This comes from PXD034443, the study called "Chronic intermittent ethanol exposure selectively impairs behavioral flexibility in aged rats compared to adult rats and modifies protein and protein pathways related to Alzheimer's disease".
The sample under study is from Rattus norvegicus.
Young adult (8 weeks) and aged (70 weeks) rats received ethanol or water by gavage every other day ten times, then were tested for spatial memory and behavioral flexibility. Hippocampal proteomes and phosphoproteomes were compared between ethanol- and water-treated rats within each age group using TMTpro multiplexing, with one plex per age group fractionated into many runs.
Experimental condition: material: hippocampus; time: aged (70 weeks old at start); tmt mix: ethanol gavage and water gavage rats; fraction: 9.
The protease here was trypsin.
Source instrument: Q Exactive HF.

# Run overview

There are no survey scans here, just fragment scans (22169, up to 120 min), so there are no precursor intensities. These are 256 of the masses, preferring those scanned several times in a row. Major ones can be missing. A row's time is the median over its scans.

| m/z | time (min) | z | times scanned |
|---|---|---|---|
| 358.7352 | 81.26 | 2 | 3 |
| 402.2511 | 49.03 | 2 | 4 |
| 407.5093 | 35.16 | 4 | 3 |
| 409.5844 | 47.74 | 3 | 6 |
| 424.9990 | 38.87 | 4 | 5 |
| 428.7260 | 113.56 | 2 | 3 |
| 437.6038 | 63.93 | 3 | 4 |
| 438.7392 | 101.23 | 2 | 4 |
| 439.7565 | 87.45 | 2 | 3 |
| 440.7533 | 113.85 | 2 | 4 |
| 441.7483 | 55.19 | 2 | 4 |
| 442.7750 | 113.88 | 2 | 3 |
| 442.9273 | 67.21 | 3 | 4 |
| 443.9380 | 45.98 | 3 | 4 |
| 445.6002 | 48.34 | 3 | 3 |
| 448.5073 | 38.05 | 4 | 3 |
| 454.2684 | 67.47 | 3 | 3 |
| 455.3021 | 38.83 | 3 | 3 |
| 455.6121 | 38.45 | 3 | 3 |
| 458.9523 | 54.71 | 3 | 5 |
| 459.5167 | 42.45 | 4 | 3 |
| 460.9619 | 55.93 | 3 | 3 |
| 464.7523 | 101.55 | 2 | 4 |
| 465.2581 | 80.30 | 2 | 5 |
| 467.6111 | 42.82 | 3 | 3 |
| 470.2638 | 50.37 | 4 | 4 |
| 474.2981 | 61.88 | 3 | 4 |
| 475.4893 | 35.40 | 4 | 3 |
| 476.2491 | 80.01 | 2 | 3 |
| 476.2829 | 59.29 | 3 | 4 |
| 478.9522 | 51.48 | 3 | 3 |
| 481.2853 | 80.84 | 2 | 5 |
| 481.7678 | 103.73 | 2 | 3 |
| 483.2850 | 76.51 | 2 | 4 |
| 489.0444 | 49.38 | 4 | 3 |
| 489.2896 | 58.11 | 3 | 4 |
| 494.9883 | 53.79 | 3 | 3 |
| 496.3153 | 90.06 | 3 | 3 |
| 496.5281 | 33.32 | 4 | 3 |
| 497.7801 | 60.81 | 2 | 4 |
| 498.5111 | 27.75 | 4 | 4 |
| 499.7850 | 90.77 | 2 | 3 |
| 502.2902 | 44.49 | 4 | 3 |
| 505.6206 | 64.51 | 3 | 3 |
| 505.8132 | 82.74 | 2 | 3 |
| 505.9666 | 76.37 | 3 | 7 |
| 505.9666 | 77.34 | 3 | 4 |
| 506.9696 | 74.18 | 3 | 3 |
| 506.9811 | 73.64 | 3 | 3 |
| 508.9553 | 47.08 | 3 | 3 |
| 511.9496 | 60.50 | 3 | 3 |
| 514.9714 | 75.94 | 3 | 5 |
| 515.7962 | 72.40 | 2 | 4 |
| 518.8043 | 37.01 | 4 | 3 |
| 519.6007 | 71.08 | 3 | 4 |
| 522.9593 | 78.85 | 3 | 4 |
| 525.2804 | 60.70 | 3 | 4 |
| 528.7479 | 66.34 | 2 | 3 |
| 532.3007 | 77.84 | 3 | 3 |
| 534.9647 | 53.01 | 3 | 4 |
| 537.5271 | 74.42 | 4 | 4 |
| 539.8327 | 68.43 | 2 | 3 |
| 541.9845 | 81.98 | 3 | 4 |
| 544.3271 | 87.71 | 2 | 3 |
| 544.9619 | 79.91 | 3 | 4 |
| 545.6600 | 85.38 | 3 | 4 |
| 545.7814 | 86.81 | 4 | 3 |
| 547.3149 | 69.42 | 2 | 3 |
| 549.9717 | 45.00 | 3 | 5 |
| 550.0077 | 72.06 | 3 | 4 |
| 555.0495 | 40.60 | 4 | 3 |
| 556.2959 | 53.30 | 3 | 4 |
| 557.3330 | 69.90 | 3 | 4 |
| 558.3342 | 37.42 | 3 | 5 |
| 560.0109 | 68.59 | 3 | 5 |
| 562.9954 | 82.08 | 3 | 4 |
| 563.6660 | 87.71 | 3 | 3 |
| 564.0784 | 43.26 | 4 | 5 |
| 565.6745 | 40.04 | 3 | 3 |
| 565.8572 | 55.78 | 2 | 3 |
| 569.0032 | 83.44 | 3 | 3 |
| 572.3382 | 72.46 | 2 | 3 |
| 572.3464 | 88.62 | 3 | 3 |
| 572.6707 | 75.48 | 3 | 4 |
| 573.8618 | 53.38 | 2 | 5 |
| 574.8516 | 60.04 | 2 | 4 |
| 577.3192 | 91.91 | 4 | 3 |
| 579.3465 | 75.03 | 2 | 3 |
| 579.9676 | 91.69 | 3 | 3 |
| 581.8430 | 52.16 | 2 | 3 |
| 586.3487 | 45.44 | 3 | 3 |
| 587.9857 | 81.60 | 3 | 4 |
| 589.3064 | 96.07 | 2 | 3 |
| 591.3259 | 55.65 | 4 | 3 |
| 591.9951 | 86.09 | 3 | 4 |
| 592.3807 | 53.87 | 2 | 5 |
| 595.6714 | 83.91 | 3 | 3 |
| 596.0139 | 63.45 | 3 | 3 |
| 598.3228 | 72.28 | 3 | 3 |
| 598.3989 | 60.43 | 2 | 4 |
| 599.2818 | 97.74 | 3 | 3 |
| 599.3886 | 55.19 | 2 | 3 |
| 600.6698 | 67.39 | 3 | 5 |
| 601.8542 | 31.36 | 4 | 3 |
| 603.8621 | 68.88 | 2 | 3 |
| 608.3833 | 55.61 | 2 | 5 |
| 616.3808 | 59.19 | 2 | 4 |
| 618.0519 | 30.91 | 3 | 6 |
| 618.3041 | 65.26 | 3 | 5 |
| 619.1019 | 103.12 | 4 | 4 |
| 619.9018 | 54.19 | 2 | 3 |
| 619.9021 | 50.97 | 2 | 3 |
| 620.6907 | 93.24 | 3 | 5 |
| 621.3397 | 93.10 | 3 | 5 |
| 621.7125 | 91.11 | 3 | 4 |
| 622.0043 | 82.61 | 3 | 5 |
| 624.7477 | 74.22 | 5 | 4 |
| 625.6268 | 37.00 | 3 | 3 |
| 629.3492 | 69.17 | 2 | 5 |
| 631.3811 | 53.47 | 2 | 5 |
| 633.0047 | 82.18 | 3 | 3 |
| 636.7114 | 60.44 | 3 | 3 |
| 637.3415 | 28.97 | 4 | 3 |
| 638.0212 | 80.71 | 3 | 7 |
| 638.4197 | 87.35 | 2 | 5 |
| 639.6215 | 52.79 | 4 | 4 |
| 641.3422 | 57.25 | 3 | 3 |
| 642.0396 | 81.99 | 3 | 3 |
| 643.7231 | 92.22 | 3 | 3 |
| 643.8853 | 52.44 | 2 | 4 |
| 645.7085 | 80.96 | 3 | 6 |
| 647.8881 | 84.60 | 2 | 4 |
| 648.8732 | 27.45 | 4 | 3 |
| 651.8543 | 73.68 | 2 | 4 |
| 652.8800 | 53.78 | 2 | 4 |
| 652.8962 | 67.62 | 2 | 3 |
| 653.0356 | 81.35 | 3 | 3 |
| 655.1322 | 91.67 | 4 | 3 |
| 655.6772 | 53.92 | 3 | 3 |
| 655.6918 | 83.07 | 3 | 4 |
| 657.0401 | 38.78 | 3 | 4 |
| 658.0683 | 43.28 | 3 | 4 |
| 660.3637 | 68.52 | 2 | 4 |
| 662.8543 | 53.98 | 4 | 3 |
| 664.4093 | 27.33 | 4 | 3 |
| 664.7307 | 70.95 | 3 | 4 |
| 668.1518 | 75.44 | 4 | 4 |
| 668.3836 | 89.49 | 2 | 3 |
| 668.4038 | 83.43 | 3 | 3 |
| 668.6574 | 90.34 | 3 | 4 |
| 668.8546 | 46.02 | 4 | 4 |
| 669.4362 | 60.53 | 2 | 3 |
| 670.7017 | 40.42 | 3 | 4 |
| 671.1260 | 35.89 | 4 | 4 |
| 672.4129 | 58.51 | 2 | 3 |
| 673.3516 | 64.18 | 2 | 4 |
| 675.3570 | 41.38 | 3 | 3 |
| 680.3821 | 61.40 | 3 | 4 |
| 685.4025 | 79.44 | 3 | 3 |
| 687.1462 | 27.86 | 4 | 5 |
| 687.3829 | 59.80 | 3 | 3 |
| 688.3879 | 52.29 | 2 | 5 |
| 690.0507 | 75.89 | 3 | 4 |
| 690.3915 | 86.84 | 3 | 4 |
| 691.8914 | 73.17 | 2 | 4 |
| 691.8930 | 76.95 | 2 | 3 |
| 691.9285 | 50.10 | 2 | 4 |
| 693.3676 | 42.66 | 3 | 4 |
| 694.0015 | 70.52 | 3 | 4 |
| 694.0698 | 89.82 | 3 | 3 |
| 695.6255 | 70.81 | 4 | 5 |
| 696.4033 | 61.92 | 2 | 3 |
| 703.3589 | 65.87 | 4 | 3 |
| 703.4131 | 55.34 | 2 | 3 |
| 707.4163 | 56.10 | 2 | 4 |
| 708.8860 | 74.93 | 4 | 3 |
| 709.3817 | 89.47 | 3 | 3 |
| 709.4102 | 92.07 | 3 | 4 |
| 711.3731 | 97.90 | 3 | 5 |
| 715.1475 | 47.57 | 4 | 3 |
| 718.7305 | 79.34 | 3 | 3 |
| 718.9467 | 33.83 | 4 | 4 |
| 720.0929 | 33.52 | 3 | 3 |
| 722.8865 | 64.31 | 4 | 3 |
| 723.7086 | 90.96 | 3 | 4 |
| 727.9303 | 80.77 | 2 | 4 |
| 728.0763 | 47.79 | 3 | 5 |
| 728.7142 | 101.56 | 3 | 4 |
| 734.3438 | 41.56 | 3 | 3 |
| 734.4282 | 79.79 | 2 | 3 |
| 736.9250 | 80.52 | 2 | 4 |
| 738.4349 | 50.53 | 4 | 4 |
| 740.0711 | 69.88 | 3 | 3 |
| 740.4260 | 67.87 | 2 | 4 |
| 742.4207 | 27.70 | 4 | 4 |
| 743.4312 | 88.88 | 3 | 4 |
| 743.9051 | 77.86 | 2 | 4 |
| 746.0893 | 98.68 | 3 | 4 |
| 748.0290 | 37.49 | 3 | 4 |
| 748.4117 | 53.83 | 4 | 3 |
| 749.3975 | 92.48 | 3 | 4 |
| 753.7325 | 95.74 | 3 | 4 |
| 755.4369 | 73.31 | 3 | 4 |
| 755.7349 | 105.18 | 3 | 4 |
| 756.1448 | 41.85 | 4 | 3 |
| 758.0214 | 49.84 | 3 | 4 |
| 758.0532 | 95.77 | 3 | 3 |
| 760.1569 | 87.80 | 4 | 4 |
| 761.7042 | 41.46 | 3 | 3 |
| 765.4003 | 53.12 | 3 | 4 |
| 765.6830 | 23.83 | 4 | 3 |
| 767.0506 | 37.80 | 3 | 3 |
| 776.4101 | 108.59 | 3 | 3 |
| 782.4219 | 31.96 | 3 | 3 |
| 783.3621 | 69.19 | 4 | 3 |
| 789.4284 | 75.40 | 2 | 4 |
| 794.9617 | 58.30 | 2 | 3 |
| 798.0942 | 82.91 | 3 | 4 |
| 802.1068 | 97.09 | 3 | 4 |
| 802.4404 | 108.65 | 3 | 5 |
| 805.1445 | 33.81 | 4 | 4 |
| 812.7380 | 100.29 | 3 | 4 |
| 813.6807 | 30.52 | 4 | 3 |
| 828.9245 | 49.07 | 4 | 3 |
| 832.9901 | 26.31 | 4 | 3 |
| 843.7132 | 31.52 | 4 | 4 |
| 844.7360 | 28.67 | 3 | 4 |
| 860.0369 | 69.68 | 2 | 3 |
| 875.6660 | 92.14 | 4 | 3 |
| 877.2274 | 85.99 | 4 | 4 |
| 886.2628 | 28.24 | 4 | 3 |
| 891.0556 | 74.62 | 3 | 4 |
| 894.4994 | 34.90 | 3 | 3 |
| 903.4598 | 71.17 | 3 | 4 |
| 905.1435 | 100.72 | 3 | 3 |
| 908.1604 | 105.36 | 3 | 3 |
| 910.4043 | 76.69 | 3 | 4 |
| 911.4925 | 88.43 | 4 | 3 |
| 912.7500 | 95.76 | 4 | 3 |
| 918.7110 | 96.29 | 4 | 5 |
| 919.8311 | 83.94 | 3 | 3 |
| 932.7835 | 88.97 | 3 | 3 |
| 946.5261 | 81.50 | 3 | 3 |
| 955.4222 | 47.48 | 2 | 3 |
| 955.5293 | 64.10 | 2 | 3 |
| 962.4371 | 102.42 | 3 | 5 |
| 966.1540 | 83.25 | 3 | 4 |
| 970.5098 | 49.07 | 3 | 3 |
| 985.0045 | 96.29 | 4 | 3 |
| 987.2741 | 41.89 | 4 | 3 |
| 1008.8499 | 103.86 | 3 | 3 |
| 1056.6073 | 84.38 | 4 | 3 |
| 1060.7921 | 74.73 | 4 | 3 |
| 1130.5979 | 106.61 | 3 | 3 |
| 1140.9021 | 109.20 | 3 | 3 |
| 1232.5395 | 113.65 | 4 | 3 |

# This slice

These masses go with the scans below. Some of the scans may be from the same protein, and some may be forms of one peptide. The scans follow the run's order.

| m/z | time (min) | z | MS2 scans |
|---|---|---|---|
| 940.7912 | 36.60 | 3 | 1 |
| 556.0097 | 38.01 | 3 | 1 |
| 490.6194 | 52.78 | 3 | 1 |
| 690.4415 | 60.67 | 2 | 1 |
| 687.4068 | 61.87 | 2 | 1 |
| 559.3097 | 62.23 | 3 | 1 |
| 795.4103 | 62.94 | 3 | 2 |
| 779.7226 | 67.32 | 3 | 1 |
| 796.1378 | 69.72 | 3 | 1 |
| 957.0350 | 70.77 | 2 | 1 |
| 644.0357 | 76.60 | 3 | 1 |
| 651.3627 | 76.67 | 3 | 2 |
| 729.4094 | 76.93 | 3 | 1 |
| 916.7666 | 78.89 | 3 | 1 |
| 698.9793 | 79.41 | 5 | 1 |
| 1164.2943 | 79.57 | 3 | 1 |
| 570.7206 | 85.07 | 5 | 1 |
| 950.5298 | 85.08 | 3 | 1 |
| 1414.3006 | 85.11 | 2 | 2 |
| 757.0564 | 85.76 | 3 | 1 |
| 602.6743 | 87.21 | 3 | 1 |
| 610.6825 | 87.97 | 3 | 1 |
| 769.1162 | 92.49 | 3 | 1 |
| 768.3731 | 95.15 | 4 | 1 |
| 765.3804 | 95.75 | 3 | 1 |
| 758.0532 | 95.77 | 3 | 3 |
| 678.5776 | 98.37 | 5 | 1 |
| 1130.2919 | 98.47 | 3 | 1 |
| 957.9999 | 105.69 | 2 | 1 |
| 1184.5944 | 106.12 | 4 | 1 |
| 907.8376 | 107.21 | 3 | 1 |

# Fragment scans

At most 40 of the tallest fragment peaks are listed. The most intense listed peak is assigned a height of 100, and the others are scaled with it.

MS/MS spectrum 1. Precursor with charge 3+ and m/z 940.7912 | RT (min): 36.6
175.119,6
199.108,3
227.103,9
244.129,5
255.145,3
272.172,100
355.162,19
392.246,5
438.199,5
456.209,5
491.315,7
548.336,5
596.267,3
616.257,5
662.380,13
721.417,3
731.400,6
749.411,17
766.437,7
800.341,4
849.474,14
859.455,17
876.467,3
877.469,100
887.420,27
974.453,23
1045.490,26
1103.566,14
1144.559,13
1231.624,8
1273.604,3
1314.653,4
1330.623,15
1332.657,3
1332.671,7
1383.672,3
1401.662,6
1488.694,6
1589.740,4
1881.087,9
Suggested sequence: (tmtpro)-SVGNSQPEQTSAGEVASPQSSTDPR (prob. 99%)
Source protein: Nuclear receptor binding SET domain protein 3 (Nsd3, A0A0G2K001)
Peaks accounted for:
175.119  y1
199.108  int(PE-CO)
227.103  int(PE)
255.145  y2-NH3
272.172  y2
355.162  int(QPE)
392.246  b1
456.209  int(PEQT)
491.315  b2
548.336  b3
616.257  int(PQSSTD)
662.380  b4
721.417  a5
731.400  b5-H2O
749.411  b5
849.474  a6
859.455  b6-H2O
877.469  b6
887.420  y8
974.453  y9
1045.490  y10
1103.566  b8
1144.559  y11
1231.624  b9
1273.604  y12
1314.653  b10-H2O
1330.623  y13
1332.671  b10
1401.662  y14
1488.694  y15
1589.740  y16

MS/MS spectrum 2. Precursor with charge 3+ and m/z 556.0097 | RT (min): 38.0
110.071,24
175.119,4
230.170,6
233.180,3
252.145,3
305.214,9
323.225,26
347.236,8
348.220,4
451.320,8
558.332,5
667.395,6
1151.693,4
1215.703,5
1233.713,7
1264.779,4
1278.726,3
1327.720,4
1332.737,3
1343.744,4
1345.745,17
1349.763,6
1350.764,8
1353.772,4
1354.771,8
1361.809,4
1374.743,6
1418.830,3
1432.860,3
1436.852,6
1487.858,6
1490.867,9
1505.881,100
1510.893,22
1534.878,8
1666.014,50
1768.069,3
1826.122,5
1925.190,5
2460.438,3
Suggested sequence: (tmtpro)-NRPLTLSEK(tmtpro) (prob. 35%) or anything else (prob. 65%)
Source protein: Aconitate hydratase, mitochondrial (Aco2, Q9ER34), if the peptide is right
Peaks accounted for:
305.214  intact tag
451.320  y1
558.332  b2-NH3
667.395  y3
1215.703  b8
1666.014  p

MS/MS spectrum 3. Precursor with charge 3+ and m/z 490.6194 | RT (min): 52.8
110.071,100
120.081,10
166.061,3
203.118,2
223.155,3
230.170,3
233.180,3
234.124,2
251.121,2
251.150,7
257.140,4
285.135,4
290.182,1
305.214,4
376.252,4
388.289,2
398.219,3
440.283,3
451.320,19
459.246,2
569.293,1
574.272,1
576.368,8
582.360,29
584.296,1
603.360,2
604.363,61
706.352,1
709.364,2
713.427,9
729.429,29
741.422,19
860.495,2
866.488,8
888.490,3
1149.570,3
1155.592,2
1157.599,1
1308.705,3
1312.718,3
Suggested sequence: (tmtpro)-ADLHFMK(tmtpro) (prob. 99%)
Source protein: Electroneutral sodium bicarbonate exchanger 1 (Slc4a8, Q6RVG2)
Peaks accounted for:
110.071  immonium H
120.081  immonium F
223.155  int(LH-CO)
251.150  int(LH)
257.140  int(HF-CO)
285.135  int(HF)
305.214  intact tag
376.252  b1
398.219  int(LHF)
451.320  y1
576.368  a3
582.360  y2
604.363  b3
713.427  a4
729.429  y3
741.422  b4
860.495  a5
866.488  y4
888.490  b5

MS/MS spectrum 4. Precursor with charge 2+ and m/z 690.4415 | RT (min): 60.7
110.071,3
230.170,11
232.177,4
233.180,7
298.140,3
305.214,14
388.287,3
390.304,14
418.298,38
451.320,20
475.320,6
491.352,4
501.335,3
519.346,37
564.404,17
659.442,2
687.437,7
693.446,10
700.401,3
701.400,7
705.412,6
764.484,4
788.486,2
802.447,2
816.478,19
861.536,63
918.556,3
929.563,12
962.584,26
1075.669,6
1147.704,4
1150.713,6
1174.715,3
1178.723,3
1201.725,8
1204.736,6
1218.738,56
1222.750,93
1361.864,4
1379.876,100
Suggested sequence: (tmtpro)-LTPAELK(tmtpro) (prob. 99%)
Source protein: Bifunctional 3'-phosphoadenosine 5'-phosphosulfate synthase 1 (Papss1, A0A0G2K0L0)
Peaks accounted for:
298.140  int(PAE)
305.214  intact tag
390.304  a1
418.298  b1
451.320  y1
491.352  a2
501.335  b2-H2O
519.346  b2
564.404  y2
659.442  a4
687.437  b4
693.446  y3
764.484  y4
788.486  a5
816.478  b5
861.536  y5
929.563  b6
962.584  y6
1379.876  p

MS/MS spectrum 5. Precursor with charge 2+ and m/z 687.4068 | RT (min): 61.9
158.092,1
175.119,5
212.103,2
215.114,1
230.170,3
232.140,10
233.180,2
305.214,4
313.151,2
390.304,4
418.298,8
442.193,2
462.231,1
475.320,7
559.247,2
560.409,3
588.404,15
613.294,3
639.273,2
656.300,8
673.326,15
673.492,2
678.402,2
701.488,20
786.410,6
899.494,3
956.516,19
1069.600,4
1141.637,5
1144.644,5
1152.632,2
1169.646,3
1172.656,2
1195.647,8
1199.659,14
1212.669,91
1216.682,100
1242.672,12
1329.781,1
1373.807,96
Suggested sequence: (tmtpro)-LGIIPNTEGR (prob. 99%)
Source protein: NADPH:adrenodoxin oxidoreductase, mitochondrial (Fdxr, P56522)
Peaks accounted for:
158.092  y1-NH3
175.119  y1
215.114  y2-NH3
232.140  y2
305.214  intact tag
313.151  int(PNT)
390.304  a1
418.298  b1
442.193  int(PNTE)
462.231  y4
475.320  b2
559.247  y5-NH3
560.409  a3
588.404  b3
656.300  y6-NH3
673.326  y6
673.492  a4
678.402  p-H2O^2
701.488  b4
786.410  y7
899.494  y8
956.516  y9
1373.807  p

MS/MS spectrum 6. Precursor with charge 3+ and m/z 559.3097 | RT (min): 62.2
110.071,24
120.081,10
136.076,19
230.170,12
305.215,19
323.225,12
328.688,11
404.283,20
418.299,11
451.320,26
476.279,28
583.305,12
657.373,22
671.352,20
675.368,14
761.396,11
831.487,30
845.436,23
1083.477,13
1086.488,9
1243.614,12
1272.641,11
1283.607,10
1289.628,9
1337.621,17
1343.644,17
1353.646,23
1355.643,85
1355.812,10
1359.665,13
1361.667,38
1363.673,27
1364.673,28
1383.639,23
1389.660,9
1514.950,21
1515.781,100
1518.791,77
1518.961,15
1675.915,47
Suggested sequence: none found

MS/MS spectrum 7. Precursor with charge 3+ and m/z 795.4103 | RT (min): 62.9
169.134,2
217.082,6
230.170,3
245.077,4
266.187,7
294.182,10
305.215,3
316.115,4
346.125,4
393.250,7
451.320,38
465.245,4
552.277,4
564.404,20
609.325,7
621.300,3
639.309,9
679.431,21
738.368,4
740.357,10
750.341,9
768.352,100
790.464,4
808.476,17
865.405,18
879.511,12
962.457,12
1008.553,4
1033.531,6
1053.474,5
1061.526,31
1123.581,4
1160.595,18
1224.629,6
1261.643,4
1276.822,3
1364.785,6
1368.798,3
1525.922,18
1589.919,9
Suggested sequence: (tmtpro)-C(cam)SSEPPVVTDEAEDLK(tmtpro) (prob. 99%)
Source protein: Protein MON2 homolog (Mon2, D3ZCG3)
Peaks accounted for:
217.082  int(SE)
245.077  int(DE)
294.182  int(PPV)
305.215  intact tag
316.115  int(DEA)
346.125  int(TDE)
393.250  int(PPVV)
451.320  y1
465.245  b1
552.277  b2
564.404  y2
609.325  int(PPVVTD)
621.300  b3-H2O
639.309  b3
679.431  y3
740.357  a4
750.341  b4-H2O
768.352  b4
790.464  y4-H2O
808.476  y4
865.405  b5
879.511  y5
962.457  b6
1008.553  y6
1033.531  a7
1061.526  b7
1123.581  y7
1160.595  b8
1224.629  y8
1261.643  b9

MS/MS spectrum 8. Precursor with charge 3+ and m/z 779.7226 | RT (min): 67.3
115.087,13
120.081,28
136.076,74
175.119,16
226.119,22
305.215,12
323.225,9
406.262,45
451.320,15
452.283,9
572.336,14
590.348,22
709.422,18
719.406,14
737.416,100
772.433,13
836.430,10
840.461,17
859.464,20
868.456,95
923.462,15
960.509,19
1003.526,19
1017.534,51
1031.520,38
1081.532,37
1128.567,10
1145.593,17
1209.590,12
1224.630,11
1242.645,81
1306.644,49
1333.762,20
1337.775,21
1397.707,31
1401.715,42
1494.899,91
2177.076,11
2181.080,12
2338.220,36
Suggested sequence: (tmtpro)-TPSFMYPQGTSSSQM(ox)VLR (prob. 99%)
Source protein: Isoform 2 of Neurofascin (Nfasc, P97685-2) (or a close relative)
Peaks accounted for:
120.081  immonium F
136.076  immonium Y
175.119  y1
226.119  int(PQ)
305.215  intact tag
406.262  b1
572.336  b3-H2O
590.348  b3
709.422  a4
719.406  b4-H2O
737.416  b4
772.433  y7-CH4SO
836.430  y7
840.461  a5
859.464  y8-CH4SO
868.456  b5
923.462  y8
960.509  y9-CH4SO
1003.526  a6
1017.534  y10-CH4SO
1031.520  b6
1081.532  y10
1128.567  b7
1145.593  y11-CH4SO
1209.590  y11
1242.645  y12-CH4SO
1306.644  y12

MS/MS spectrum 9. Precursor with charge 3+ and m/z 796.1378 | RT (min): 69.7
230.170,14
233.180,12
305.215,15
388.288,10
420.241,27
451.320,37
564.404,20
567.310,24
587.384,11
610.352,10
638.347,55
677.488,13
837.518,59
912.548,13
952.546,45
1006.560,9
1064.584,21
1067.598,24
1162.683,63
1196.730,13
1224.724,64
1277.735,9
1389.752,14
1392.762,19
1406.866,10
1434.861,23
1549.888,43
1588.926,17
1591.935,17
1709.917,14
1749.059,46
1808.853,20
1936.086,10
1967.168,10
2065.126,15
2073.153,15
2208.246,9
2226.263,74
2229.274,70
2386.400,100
Suggested sequence: (tmtpro)-DFAPGK(tmtpro)PLN(deam)C(cam)IIK(tmtpro) (prob. 99%)
Source protein: Aconitate hydratase, mitochondrial (Aco2, Q9ER34)
Peaks accounted for:
305.215  intact tag
420.241  b1
451.320  y1
564.404  y2
567.310  b2
587.384  int(PGK(tmtpro))
610.352  a3
638.347  b3
677.488  y3
837.518  y4
912.548  int(PGK(tmtpro)PLN(deam))
952.546  y5
1162.683  y7
1196.730  a6
1224.724  b6
1406.866  a8
1434.861  b8
1549.888  b9
1709.917  b10
1749.059  y10
1936.086  b12
1967.168  y12
2386.400  p

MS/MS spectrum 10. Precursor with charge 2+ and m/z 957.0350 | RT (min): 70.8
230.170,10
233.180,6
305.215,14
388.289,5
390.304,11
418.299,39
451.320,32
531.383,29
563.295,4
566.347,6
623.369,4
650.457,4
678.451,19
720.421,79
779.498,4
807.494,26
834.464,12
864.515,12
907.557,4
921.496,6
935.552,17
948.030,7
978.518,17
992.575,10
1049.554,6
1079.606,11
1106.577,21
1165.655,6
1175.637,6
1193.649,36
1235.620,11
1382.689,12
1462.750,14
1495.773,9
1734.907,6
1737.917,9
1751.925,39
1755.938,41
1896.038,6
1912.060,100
Suggested sequence: (tmtpro)-LLFEGAGSNPGDK(tmtpro) (prob. 99%)
Source protein: ATPase H+ transporting V0 subunit D1 (Atp6v0d1, F7FFW7)
Peaks accounted for:
305.215  intact tag
390.304  a1
418.299  b1
451.320  y1
531.383  b2
566.347  y2
623.369  y3
650.457  a3
678.451  b3
720.421  y4
779.498  a4
807.494  b4
834.464  y5
864.515  b5
907.557  a6
921.496  y6
935.552  b6
948.030  p-H2O^2
978.518  y7
992.575  b7
1049.554  y8
1079.606  b8
1106.577  y9
1165.655  a9
1175.637  b9-H2O
1193.649  b9
1235.620  y10
1382.689  y11
1462.750  b12
1495.773  y12

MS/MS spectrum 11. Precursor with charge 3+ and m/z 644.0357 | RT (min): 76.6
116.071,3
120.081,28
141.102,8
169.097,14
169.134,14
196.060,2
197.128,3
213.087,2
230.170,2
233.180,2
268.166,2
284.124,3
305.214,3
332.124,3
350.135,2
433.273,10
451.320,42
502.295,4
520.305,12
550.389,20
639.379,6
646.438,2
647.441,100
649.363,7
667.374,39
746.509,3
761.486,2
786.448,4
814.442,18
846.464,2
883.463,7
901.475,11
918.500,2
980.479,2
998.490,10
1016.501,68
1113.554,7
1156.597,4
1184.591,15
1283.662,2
Suggested sequence: (tmtpro)-QSFFSDPAVPVK(tmtpro) (prob. 99%)
Source protein: Gamma-aminobutyric acid type B receptor subunit 1 (Gabbr1, Q9Z0U4)
Peaks accounted for:
120.081  immonium F
141.102  int(PA-CO)
169.097  int(PA)
169.134  int(VP-CO)
197.128  int(VP)
213.087  int(DP)
268.166  int(PAV)
284.124  int(DPA)
305.214  intact tag
332.124  int(FSD-H2O)
350.135  int(FSD)
433.273  b1
451.320  y1
502.295  b2-H2O
520.305  b2
550.389  y2
639.379  a3
647.441  y3
649.363  b3-H2O
667.374  b3
746.509  y4
786.448  a4
814.442  b4
883.463  b5-H2O
901.475  b5
998.490  b6-H2O
1016.501  b6
1113.554  b7
1156.597  a8
1184.591  b8
1283.662  b9

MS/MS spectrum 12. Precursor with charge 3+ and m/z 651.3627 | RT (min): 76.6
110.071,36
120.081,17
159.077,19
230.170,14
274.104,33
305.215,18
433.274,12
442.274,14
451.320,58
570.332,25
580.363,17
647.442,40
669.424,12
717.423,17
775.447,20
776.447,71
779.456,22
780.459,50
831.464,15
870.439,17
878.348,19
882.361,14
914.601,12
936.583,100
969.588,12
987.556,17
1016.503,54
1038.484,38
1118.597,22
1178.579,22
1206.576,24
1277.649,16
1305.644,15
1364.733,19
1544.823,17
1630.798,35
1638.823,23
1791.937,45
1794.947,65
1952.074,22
Suggested sequence: (tmtpro)-QSFFSDPAVPVK(tmtpro) and a sodium ion in place of a proton (+21.982 Da), position not fixed by the fragments (prob. 40%) or anything else (prob. 60%)
Source protein: Gamma-aminobutyric acid type B receptor subunit 1 (Gabbr1, Q9Z0U4), if the peptide is right
Peaks accounted for:
120.081  immonium F
305.215  intact tag
433.274  b1
451.320  y1
647.442  y3
914.601  y6
1038.484  b6
1178.579  a8
1206.576  b8
1277.649  a9
1305.644  b9
1952.074  p

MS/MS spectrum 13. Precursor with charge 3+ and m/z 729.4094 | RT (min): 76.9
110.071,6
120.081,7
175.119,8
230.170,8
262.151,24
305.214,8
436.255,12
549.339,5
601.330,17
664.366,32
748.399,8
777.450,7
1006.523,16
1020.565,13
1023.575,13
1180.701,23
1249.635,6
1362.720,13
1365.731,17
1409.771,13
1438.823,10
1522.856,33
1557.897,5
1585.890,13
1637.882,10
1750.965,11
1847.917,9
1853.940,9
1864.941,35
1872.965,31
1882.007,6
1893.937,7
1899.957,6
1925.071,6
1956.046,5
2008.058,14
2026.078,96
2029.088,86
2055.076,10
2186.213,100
Suggested sequence: (tmtpro)-MLDIGGDK(tmtpro)FPLESR (prob. 99%)
Source protein: Electroneutral sodium bicarbonate exchanger 1 (Slc4a8, Q6RVG2)
Peaks accounted for:
120.081  immonium F
175.119  y1
262.151  y2
305.214  intact tag
436.255  b1
549.339  b2
601.330  y5
664.366  b3
748.399  y6
777.450  b4
1006.523  b7
1180.701  y7
1409.771  y10
1438.823  b8
1522.856  y11
1557.897  a9
1585.890  b9
1637.882  y12
1750.965  y13
1925.071  b12
2186.213  p

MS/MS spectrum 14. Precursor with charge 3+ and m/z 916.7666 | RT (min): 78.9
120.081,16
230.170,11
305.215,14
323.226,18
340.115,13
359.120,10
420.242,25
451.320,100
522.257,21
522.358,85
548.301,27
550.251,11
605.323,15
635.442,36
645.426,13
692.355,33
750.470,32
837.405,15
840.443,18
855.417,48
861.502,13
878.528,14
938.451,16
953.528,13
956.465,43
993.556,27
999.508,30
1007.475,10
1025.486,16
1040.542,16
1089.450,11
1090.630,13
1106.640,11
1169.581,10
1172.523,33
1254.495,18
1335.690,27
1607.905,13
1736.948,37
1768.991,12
Suggested sequence: (tmtpro)-DQGSYTC(triox)M(ox)ASTELDQDLAK(tmtpro) (prob. 90%)
Source protein: Isoform 2 of Neurofascin (Nfasc, P97685-2) (or a close relative)
Peaks accounted for:
305.215  intact tag
359.120  int(DQD)
420.242  b1
451.320  y1
522.358  y2
548.301  b2
605.323  b3
635.442  y3
692.355  b4
750.470  y4
837.405  b5-H2O
855.417  b5
861.502  y5-NH3
878.528  y5
938.451  b6-H2O
956.465  b6
993.556  y6
1089.450  b7-H2O
1106.640  y7
1254.495  b8

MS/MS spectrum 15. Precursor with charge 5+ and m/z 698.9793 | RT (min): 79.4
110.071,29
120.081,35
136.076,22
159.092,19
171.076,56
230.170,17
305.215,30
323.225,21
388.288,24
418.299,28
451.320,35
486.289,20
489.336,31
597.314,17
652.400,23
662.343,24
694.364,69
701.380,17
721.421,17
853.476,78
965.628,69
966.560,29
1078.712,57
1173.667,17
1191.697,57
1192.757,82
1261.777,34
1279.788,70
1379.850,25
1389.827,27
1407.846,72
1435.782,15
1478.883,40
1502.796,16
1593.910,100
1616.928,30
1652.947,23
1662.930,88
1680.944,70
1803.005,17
Suggested sequence: (tmtpro)-AN(deam)GNPK(tmtpro)PTVQWLVNGDPLQSAPPNPNR (prob. 45%) or (tmtpro)-ANGN(deam)PK(tmtpro)PTVQWLVNGDPLQSAPPNPNR (prob. 10%) or anything else (prob. 45%)
Source protein: Isoform 2 of Neurofascin (Nfasc, P97685-2) (or a close relative), if the peptide is right
Peaks accounted for (top candidate):
159.092  immonium W
305.215  intact tag
597.314  y5
662.343  b4
694.364  y6
1191.697  b6
1616.928  b10
1803.005  b11

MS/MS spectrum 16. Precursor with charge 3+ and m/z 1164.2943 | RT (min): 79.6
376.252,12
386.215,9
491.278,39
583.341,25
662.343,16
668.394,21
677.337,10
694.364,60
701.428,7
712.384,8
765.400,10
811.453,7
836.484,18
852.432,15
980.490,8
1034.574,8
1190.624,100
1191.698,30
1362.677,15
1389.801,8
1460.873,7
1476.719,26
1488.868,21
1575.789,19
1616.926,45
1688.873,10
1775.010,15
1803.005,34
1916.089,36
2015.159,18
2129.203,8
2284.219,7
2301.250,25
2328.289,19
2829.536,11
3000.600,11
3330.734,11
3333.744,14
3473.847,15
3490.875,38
Suggested sequence: (tmtpro)-AN(deam)GNPK(tmtpro)PTVQWLVNGDPLQSAPPNPNR (prob. 99%)
Source protein: Isoform 2 of Neurofascin (Nfasc, P97685-2) (or a close relative)
Peaks accounted for:
376.252  b1
386.215  y3
491.278  b2
662.343  b4
677.337  y6-NH3
694.364  y6
701.428  int(GNPK(tmtpro))
765.400  y7
852.432  y8
980.490  y9
1190.624  y11
1191.698  b6
1362.677  y13
1389.801  b8
1460.873  a9
1476.719  y14
1488.868  b9
1575.789  y15
1616.926  b10
1688.873  y16
1775.010  a11
1803.005  b11
1916.089  b12
2015.159  b13
2129.203  b14
2284.219  b16-NH3
2301.250  b16
2829.536  y23
3000.600  y25
3490.875  p

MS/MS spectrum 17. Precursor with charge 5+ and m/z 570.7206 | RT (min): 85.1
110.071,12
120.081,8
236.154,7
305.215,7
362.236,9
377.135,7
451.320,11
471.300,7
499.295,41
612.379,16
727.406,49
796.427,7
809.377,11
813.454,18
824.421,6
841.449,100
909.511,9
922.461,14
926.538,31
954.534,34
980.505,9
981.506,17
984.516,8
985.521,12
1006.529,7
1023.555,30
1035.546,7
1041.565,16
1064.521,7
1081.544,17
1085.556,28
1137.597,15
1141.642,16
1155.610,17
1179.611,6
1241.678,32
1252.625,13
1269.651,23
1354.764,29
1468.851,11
Suggested sequence: (tmtpro)-GHLDNISNNLLIGAINIENGK(tmtpro) and a sodium ion in place of a proton (+21.982 Da), position not fixed by the fragments (prob. 90%)
Source protein: Aconitate hydratase, mitochondrial (Aco2, Q9ER34)
Peaks accounted for:
110.071  immonium H
305.215  intact tag
362.236  b1
451.320  y1
471.300  a2
499.295  b2
612.379  b3
727.406  b4
813.454  a5
824.421  b5-NH3
841.449  b5
926.538  a6
954.534  b6
1023.555  b7-H2O
1041.565  b7
1137.597  b8-H2O
1155.610  b8
1241.678  y9
1252.625  b9-NH3
1269.651  b9
1354.764  y10

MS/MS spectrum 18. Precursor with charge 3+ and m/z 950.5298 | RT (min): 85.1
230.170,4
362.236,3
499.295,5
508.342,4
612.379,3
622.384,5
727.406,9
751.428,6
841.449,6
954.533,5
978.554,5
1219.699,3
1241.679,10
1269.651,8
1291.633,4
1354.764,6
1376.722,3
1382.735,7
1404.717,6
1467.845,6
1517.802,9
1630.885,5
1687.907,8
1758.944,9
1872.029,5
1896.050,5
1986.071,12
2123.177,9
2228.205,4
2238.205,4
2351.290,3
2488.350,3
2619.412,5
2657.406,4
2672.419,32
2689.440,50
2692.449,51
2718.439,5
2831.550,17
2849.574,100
Same neutral mass and time as scan 17, whose b2, b3, b4, b5, b6, b9, y9 and y10 recur. So this is probably the same peptide, though this scan can't settle it alone.
Suggested sequence: unassigned

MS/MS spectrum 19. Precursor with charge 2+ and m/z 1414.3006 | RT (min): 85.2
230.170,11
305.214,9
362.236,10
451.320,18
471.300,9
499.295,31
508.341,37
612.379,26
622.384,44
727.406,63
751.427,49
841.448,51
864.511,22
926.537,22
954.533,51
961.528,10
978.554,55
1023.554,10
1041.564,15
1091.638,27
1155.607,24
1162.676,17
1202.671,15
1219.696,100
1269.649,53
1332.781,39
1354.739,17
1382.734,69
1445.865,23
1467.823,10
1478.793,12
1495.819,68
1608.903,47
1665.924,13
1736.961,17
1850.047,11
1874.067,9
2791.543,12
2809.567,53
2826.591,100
Compared with scan 17, the neutral mass is about 21.98 Da lighter. The peaks in common include scan 17's b3, b4, b5, b6, b7, b8, b9 and y1. Shifted by that mass: that scan's y9 to 1219.696, y10 to 1332.781.
Suggested sequence: (tmtpro)-GHLDNISNNLLIGAINIENGK(tmtpro) (prob. 99%)
Source protein: Aconitate hydratase, mitochondrial (Aco2, Q9ER34)
Peaks accounted for:
305.214  intact tag
362.236  b1
451.320  y1
471.300  a2
499.295  b2
508.341  y2
612.379  b3
622.384  y3
727.406  b4
751.427  y4
841.448  b5
864.511  y5
926.537  a6
954.533  b6
961.528  y6-NH3
978.554  y6
1023.554  b7-H2O
1041.564  b7
1091.638  y7
1155.607  b8
1162.676  y8
1202.671  y9-NH3
1219.696  y9
1269.649  b9
1332.781  y10
1354.739  a10
1382.734  b10
1445.865  y11
1467.823  a11
1478.793  b11-NH3
1495.819  b11
1608.903  b12
1665.924  b13
1736.961  b14
1850.047  b15
1874.067  y15

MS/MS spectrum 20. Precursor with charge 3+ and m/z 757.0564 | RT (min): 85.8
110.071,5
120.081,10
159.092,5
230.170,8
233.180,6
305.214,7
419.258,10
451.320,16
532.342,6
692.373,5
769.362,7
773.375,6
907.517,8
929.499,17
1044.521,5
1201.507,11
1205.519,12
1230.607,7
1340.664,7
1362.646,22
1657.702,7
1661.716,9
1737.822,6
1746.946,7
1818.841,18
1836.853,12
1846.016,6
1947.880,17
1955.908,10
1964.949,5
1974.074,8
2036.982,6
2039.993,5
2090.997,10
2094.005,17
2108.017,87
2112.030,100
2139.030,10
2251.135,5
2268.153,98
Suggested sequence: (tmtpro)-NIC(cam)FTVWDVGGQDK(tmtpro) and a sodium ion in place of a proton (+21.982 Da), position not fixed by the fragments (prob. 90%)
Source protein: ADP-ribosylation factor 4 (Arf4, P61751) (or a close relative)
Peaks accounted for:
120.081  immonium F
159.092  immonium W
305.214  intact tag
419.258  b1
451.320  y1
532.342  b2
692.373  b3
907.517  y6
1044.521  y7
1230.607  y8
1362.646  b8
1737.822  y12
1818.841  b13

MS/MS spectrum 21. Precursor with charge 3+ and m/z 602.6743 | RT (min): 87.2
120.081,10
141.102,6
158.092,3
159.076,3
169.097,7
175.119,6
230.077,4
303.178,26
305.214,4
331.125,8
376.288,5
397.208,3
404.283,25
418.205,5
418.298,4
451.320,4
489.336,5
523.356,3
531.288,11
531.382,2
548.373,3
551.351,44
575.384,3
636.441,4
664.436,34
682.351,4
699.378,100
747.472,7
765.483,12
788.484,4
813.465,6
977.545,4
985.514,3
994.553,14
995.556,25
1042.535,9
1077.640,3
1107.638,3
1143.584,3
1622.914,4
Suggested sequence: (tmtpro)-VFLTGGDLPALDGAR (prob. 99%)
Source protein: Gamma-aminobutyric acid type B receptor subunit 1 (Gabbr1, Q9Z0U4)
Peaks accounted for:
120.081  immonium F
141.102  int(PA-CO)
158.092  y1-NH3
159.076  int(TG)
169.097  int(PA)
175.119  y1
230.077  int(GGD)
303.178  y3
305.214  intact tag
331.125  int(TGGD)
376.288  a1
397.208  int(DLPA)
404.283  b1
418.205  y4
523.356  a2
531.288  y5
551.351  b2
636.441  a3
664.436  b3
682.351  y7-NH3
699.378  y7
747.472  b4-H2O
765.483  b4
994.553  b7
1107.638  b8

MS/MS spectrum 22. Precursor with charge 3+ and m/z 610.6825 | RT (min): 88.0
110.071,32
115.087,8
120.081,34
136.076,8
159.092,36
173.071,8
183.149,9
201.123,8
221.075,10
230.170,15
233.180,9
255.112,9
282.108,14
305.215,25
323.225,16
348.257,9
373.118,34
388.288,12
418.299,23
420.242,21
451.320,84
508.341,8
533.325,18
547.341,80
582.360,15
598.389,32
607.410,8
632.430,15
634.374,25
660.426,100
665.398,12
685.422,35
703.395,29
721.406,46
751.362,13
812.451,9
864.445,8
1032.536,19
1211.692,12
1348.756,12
Suggested sequence: (tmtpro)-LELPC(cam)DLSFK(tmtpro) (prob. 99%)
Source protein: Reticulon-4 (Rtn4, Q9JK11)
Peaks accounted for:
120.081  immonium F
201.123  int(LS)
305.215  intact tag
373.118  int(PC(cam)D)
418.299  b1
451.320  y1
547.341  b2
598.389  y2
632.430  a3
660.426  b3
685.422  y3
1032.536  b6

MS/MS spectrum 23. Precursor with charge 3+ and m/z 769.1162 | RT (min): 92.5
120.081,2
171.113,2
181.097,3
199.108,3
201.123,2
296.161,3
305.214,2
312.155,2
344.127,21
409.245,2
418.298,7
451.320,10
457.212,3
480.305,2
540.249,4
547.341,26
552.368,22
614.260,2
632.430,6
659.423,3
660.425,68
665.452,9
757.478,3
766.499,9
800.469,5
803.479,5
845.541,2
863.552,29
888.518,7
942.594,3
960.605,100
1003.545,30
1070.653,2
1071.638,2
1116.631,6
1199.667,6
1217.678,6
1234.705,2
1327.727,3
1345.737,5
Suggested sequence: (tmtpro)-IEIPMDLTQPPTITK(tmtpro) (prob. 99%)
Source protein: Isoform 2 of Neurofascin (Nfasc, P97685-2) (or a close relative)
Peaks accounted for:
171.113  int(PT-CO)
181.097  int(PT-H2O)
199.108  int(PT)
296.161  int(PPT)
305.214  intact tag
344.127  int(PMD)
409.245  int(PPTI)
418.298  b1
451.320  y1
457.212  int(IPMD)
547.341  b2
552.368  y2
632.430  a3
660.425  b3
665.452  y3
757.478  b4
766.499  y4
845.541  y5-H2O
863.552  y5
888.518  b5
942.594  y6-H2O
960.605  y6
1003.545  b6
1070.653  y7-H2O
1071.638  y7-NH3
1116.631  b7
1199.667  b8-H2O
1217.678  b8
1327.727  b9-H2O
1345.737  b9

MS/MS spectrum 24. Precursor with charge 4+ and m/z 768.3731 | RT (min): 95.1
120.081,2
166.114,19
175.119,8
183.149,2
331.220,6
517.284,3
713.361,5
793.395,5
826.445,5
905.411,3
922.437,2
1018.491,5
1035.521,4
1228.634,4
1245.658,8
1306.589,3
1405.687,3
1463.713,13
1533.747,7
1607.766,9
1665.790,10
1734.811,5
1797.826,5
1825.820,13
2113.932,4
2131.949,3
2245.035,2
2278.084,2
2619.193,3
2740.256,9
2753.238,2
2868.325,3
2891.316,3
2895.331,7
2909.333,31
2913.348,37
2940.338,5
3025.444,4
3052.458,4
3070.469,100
Suggested sequence: (tmtpro)-FC(cam)TLLGGTTADAMC(cam)PILEFEADRR + a sodium ion in place of a proton (+21.982 Da) (site open) (prob. 90%)
Source protein: ATPase H+ transporting V0 subunit D1 (Atp6v0d1, F7FFW7)
Peaks accounted for:
120.081  immonium F
166.114  y2^2
175.119  y1
331.220  y2
517.284  y4
713.361  b3
793.395  y6
826.445  b4
905.411  y7-NH3
922.437  y7
1018.491  y8-NH3
1035.521  y8
1228.634  y10-NH3
1245.658  y10
1405.687  y11
1463.713  b11
1607.766  y13
1665.790  b13
1797.826  a14
1825.820  b14
2113.932  y19-H2O
2131.949  y19
2245.035  y20
2278.084  b18
2619.193  y23
2740.256  b22
3070.469  p

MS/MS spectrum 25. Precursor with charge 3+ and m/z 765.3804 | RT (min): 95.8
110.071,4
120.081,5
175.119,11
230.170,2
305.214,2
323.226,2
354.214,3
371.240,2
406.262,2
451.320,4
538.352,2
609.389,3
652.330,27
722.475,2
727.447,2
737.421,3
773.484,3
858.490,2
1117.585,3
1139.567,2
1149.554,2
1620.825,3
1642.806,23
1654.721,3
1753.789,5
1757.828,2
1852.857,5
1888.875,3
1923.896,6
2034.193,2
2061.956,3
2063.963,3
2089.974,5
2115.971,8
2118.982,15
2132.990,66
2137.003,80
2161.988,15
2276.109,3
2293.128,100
Suggested sequence: (tmtpro)-TMDIFNEMQMSVVAPVR and a sodium ion in place of a proton (+21.982 Da), position not fixed by the fragments (prob. 90%)
Source protein: Reticulon-4 (Rtn4, Q9JK11)
Peaks accounted for:
120.081  immonium F
175.119  y1
305.214  intact tag
354.214  y3-NH3
371.240  y3
406.262  b1
652.330  b3
727.447  y7
858.490  y8
1117.585  y10
1642.806  y14
1654.721  b11
1753.789  b12
1757.828  y15
1852.857  b13
1888.875  y16
1923.896  b14

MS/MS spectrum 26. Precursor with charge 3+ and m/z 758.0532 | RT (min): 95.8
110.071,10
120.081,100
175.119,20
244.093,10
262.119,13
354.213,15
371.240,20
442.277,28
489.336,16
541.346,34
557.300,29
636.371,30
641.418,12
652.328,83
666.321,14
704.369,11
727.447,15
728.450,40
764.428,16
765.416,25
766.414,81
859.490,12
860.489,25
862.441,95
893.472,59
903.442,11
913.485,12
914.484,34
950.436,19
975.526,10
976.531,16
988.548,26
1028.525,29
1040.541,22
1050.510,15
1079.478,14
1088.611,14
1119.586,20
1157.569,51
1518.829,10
Relative to scan 25, the neutral mass is about 21.98 Da lighter. Recurring here: that scan's b3, y1, y3 and y7.
Suggested sequence: (tmtpro)-TMDIFNEMQMSVVAPVR (prob. 90%)
Source protein: Reticulon-4 (Rtn4, Q9JK11)
Peaks accounted for:
120.081  immonium F
175.119  y1
354.213  y3-NH3
371.240  y3
442.277  y4
541.346  y5
652.328  b3
727.447  y7
765.416  b4

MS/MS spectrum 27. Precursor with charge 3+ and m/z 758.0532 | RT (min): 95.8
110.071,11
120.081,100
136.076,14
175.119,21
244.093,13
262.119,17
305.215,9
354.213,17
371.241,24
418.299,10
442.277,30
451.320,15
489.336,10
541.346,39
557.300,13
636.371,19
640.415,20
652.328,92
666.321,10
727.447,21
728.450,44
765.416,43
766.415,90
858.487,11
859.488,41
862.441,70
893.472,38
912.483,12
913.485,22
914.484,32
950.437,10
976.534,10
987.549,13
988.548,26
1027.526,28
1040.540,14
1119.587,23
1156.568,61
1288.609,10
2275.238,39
Same precursor as scan 26 and at about the same time. Recurring here: scan 26's b3, b4, y1, y3, y4, y5 and y7.
Suggested sequence: (tmtpro)-TMDIFNEMQMSVVAPVR (prob. 99%)
Source protein: Reticulon-4 (Rtn4, Q9JK11)
Peaks accounted for:
120.081  immonium F
175.119  y1
305.215  intact tag
354.213  y3-NH3
371.241  y3
442.277  y4
541.346  y5
640.415  y6
652.328  b3
727.447  y7
765.416  b4
858.487  y8
912.483  b5

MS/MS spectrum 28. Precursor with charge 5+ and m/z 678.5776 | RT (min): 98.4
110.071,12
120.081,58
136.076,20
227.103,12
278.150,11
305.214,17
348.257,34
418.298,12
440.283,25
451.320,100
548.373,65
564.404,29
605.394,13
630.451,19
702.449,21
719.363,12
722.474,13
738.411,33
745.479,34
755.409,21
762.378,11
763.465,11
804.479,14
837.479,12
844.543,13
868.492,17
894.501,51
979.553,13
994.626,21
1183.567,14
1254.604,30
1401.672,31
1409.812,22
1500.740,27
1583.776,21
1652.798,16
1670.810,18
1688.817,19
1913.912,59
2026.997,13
Suggested sequence: (tmtpro)-NDANPETHAFVTSPEIVTALAIAGTLK(tmtpro) (prob. 90%)
Source protein: Aconitate hydratase, mitochondrial (Aco2, Q9ER34)
Peaks accounted for:
110.071  immonium H
120.081  immonium F
305.214  intact tag
451.320  y1
564.404  y2
719.363  b4
722.474  y4
1183.567  b8
1254.604  b9
1401.672  b10
1500.740  b11
1583.776  b12-H2O
1670.810  b13-H2O
1688.817  b13

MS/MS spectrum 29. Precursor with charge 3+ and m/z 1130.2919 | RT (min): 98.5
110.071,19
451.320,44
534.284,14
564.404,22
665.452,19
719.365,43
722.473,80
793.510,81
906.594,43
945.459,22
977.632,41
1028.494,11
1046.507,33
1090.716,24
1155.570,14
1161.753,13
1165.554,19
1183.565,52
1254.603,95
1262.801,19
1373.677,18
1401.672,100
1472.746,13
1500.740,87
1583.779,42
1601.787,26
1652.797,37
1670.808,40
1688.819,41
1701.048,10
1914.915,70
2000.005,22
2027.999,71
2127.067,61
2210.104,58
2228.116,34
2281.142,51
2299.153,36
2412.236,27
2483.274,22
The same neutral mass as scan 28, in a different charge state and at about the same time. Recurring here: that scan's b8, b9, b10, b11, b13, y1, y2 and y4.
Suggested sequence: (tmtpro)-NDANPETHAFVTSPEIVTALAIAGTLK(tmtpro) (prob. 99%)
Source protein: Aconitate hydratase, mitochondrial (Aco2, Q9ER34)
Peaks accounted for:
110.071  immonium H
451.320  y1
534.284  b2
564.404  y2
665.452  y3
719.365  b4
722.473  y4
793.510  y5
906.594  y6
945.459  b6
977.632  y7
1028.494  b7-H2O
1046.507  b7
1090.716  y8
1155.570  a8
1161.753  y9
1165.554  b8-H2O
1183.565  b8
1254.603  b9
1262.801  y10
1373.677  a10
1401.672  b10
1472.746  a11
1500.740  b11
1583.779  b12-H2O
1601.787  b12
1670.808  b13-H2O
1688.819  b13
1701.048  y14
1914.915  b15
2000.005  a16
2027.999  b16
2127.067  b17
2210.104  b18-H2O
2228.116  b18
2281.142  b19-H2O
2299.153  b19
2412.236  b20
2483.274  b21

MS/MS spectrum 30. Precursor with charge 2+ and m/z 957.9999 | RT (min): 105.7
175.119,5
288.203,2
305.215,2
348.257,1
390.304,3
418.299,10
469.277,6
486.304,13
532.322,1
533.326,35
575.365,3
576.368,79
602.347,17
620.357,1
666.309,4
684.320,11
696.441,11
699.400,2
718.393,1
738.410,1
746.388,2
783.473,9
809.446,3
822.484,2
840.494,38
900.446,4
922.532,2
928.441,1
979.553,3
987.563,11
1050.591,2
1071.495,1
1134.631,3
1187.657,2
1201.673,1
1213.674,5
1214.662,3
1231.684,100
Suggested sequence: (tmtpro)-LDC(triox)PFFGSPIPTLR (prob. 90%)
Source protein: Isoform 2 of Neurofascin (Nfasc, P97685-2) (or a close relative)
Peaks accounted for:
175.119  y1
288.203  y2
305.215  intact tag
390.304  a1
418.299  b1
469.277  y4-NH3
486.304  y4
533.326  b2
666.309  b3-H2O
684.320  b3
696.441  y6
783.473  y7
822.484  y8-H2O
840.494  y8
900.446  a5
928.441  b5
987.563  y9
1134.631  y10
1213.674  y11-H2O
1214.662  y11-NH3
1231.684  y11

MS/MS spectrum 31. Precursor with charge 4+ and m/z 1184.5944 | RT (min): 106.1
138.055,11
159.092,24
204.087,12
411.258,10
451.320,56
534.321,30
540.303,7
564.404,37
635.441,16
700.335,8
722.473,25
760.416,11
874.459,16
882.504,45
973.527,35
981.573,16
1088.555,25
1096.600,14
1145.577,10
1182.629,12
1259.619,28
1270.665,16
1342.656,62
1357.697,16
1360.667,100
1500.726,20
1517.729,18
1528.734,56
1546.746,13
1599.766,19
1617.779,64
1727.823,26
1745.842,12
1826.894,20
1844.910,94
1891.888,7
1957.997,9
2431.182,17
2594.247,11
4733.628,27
Suggested sequence: (tmtpro)-TQPENVDGNTWAQVIALYPTLVEC(cam)ITC(cam)SSSDVC(cam)SALK(tmtpro) (prob. 99%)
Source protein: Protein MON2 homolog (Mon2, D3ZCG3)
Peaks accounted for:
159.092  immonium W
411.258  int(PTLV)
451.320  y1
534.321  b2
540.303  int(PTLVE)
564.404  y2
635.441  y3
700.335  int(PTLVEC(cam))
722.473  y4
760.416  b4
874.459  b5
882.504  y5
973.527  b6
981.573  y6
1088.555  b7
1096.600  y7
1145.577  b8
1259.619  b9
1270.665  y9
1342.656  b10-H2O
1357.697  y10
1360.667  b10
1517.729  y11
1528.734  b11-H2O
1546.746  b11
1599.766  b12-H2O
1617.779  b12
1727.823  b13-H2O
1745.842  b13
1826.894  b14-H2O
1844.910  b14
1891.888  y14
1957.997  b15
2431.182  y19
2594.247  y20

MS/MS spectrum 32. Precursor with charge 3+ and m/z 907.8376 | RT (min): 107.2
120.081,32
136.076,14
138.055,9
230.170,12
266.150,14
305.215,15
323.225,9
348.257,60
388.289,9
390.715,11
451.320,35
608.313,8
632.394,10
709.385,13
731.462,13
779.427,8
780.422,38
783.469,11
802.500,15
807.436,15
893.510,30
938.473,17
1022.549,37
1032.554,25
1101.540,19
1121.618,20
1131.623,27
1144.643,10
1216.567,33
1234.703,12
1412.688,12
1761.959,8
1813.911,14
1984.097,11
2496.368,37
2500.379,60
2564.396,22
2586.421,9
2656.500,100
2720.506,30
Suggested sequence: (tmtpro)-M(ox)LLEDELQDAVLLLFANK(tmtpro) + a sodium ion in place of a proton (+21.982 Da) (site open) (prob. 20%) or (tmtpro)-M(ox)VGGC(cam)QTK(tmtpro)SILEYLRAGGR as its M+1 isotope (prob. 15%) or anything else (prob. 65%)
Source protein: ADP-ribosylation factor 4 (Arf4, P61751), if the peptide is right
Peaks accounted for (top candidate):
120.081  immonium F
305.215  intact tag
451.320  y1
783.469  y4
1022.549  y15^2
1761.959  b13-CH4SO

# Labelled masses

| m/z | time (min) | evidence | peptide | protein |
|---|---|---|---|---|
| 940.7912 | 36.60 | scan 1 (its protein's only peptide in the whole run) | (tmtpro)-SVGNSQPEQTSAGEVASPQSSTDPR | Nsd3 (rests on one peptide) |
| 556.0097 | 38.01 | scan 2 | (tmtpro)-NRPLTLSEK(tmtpro) (only a guess) | Aco2, if the peptide is right |
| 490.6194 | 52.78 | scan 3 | (tmtpro)-ADLHFMK(tmtpro) | Slc4a8 |
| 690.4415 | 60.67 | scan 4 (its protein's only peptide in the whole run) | (tmtpro)-LTPAELK(tmtpro) | Papss1 (rests on one peptide) |
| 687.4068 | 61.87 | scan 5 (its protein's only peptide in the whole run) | (tmtpro)-LGIIPNTEGR | Fdxr (rests on one peptide) |
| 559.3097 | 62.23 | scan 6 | no label | - |
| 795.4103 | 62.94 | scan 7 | (tmtpro)-C(cam)SSEPPVVTDEAEDLK(tmtpro) | Mon2 |
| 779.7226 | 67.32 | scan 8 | (tmtpro)-TPSFMYPQGTSSSQM(ox)VLR | Nfasc (or a close relative) |
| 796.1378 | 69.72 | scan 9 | (tmtpro)-DFAPGK(tmtpro)PLN(deam)C(cam)IIK(tmtpro) | Aco2 |
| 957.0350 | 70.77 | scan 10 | (tmtpro)-LLFEGAGSNPGDK(tmtpro) | Atp6v0d1 |
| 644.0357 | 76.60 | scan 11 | (tmtpro)-QSFFSDPAVPVK(tmtpro) | Gabbr1 |
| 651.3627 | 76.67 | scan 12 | (tmtpro)-QSFFSDPAVPVK(tmtpro) plus a sodium ion in place of a proton (+21.982 Da), site not determined (only a guess) | Gabbr1, if the peptide is right |
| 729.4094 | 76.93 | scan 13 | (tmtpro)-MLDIGGDK(tmtpro)FPLESR | Slc4a8 |
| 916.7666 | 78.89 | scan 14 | (tmtpro)-DQGSYTC(triox)M(ox)ASTELDQDLAK(tmtpro) | Nfasc (or a close relative) |
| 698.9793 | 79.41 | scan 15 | (tmtpro)-AN(deam)GNPK(tmtpro)PTVQWLVNGDPLQSAPPNPNR (only a guess) | Nfasc (or a close relative), if the peptide is right |
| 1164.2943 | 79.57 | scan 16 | (tmtpro)-AN(deam)GNPK(tmtpro)PTVQWLVNGDPLQSAPPNPNR | Nfasc (or a close relative) |
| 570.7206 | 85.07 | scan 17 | (tmtpro)-GHLDNISNNLLIGAINIENGK(tmtpro) with a sodium ion in place of a proton (+21.982 Da) (unlocalised) | Aco2 |
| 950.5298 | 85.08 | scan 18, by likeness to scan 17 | (tmtpro)-GHLDNISNNLLIGAINIENGK(tmtpro) with a sodium ion in place of a proton (+21.982 Da) (unlocalised) | Aco2 |
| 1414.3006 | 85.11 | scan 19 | (tmtpro)-GHLDNISNNLLIGAINIENGK(tmtpro) | Aco2 |
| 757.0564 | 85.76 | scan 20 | (tmtpro)-NIC(cam)FTVWDVGGQDK(tmtpro) with a sodium ion in place of a proton (+21.982 Da); the site is not settled | Arf4 (or a close relative) |
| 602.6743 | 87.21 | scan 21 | (tmtpro)-VFLTGGDLPALDGAR | Gabbr1 |
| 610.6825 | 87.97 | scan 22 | (tmtpro)-LELPC(cam)DLSFK(tmtpro) | Rtn4 |
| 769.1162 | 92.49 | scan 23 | (tmtpro)-IEIPMDLTQPPTITK(tmtpro) | Nfasc (or a close relative) |
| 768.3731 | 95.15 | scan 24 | (tmtpro)-FC(cam)TLLGGTTADAMC(cam)PILEFEADRR, carrying a sodium ion in place of a proton (+21.982 Da) at an undetermined site | Atp6v0d1 |
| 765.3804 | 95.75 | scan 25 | (tmtpro)-TMDIFNEMQMSVVAPVR and a sodium ion in place of a proton (+21.982 Da), position not fixed by the fragments | Rtn4 |
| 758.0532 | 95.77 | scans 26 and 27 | (tmtpro)-TMDIFNEMQMSVVAPVR | Rtn4 |
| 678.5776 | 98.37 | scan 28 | (tmtpro)-NDANPETHAFVTSPEIVTALAIAGTLK(tmtpro) | Aco2 |
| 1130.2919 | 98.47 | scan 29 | (tmtpro)-NDANPETHAFVTSPEIVTALAIAGTLK(tmtpro) | Aco2 |
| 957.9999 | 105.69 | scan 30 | (tmtpro)-LDC(triox)PFFGSPIPTLR | Nfasc (or a close relative) |
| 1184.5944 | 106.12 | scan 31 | (tmtpro)-TQPENVDGNTWAQVIALYPTLVEC(cam)ITC(cam)SSSDVC(cam)SALK(tmtpro) | Mon2 |
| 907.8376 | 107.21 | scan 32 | (tmtpro)-M(ox)LLEDELQDAVLLLFANK(tmtpro) + a sodium ion in place of a proton (+21.982 Da) (site open) (only a guess) | Arf4, if the peptide is right |

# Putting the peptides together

- Scans 3 and 13: 2 peptides of Electroneutral sodium bicarbonate exchanger 1 (Slc4a8, Q6RVG2). These scans cover residues 286-292 and 1031-1044 of its 1092 residues.
- Scans 7 and 31: 2 peptides of Protein MON2 homolog (Mon2, D3ZCG3). These scans cover residues 1221-1236 and 1657-1693 of its 1715 residues.
- Scans 8, 14, 16, 23 and 30: 5 peptides of Isoform 2 of Neurofascin (Nfasc, P97685-2). These scans cover residues 25-39, 254-271, 371-397, 461-474 and 597-615 of its 1189 residues. Each could also come from a close relative. Scan 15 may belong here too.
- Scans 9, 17, 19, 28 and 29: 3 peptides of Aconitate hydratase, mitochondrial (Aco2, Q9ER34). These scans cover residues 480-506, 608-628 and 731-743 of its 780 residues. Scan 2 may belong here too.
- Scans 10 and 24: 2 peptides of ATPase H+ transporting V0 subunit D1 (Atp6v0d1, F7FFW7). These scans cover residues 258-281 and 338-350 of its 413 residues.
- Scans 11 and 21: 2 peptides of Gamma-aminobutyric acid type B receptor subunit 1 (Gabbr1, Q9Z0U4). These scans cover residues 111-125 and 340-351 of its 960 residues. Scan 12 may belong here too.
- Scans 22, 25, 26 and 27: 2 peptides of Reticulon-4 (Rtn4, Q9JK11). These scans cover residues 347-363 and 886-895 of its 1163 residues.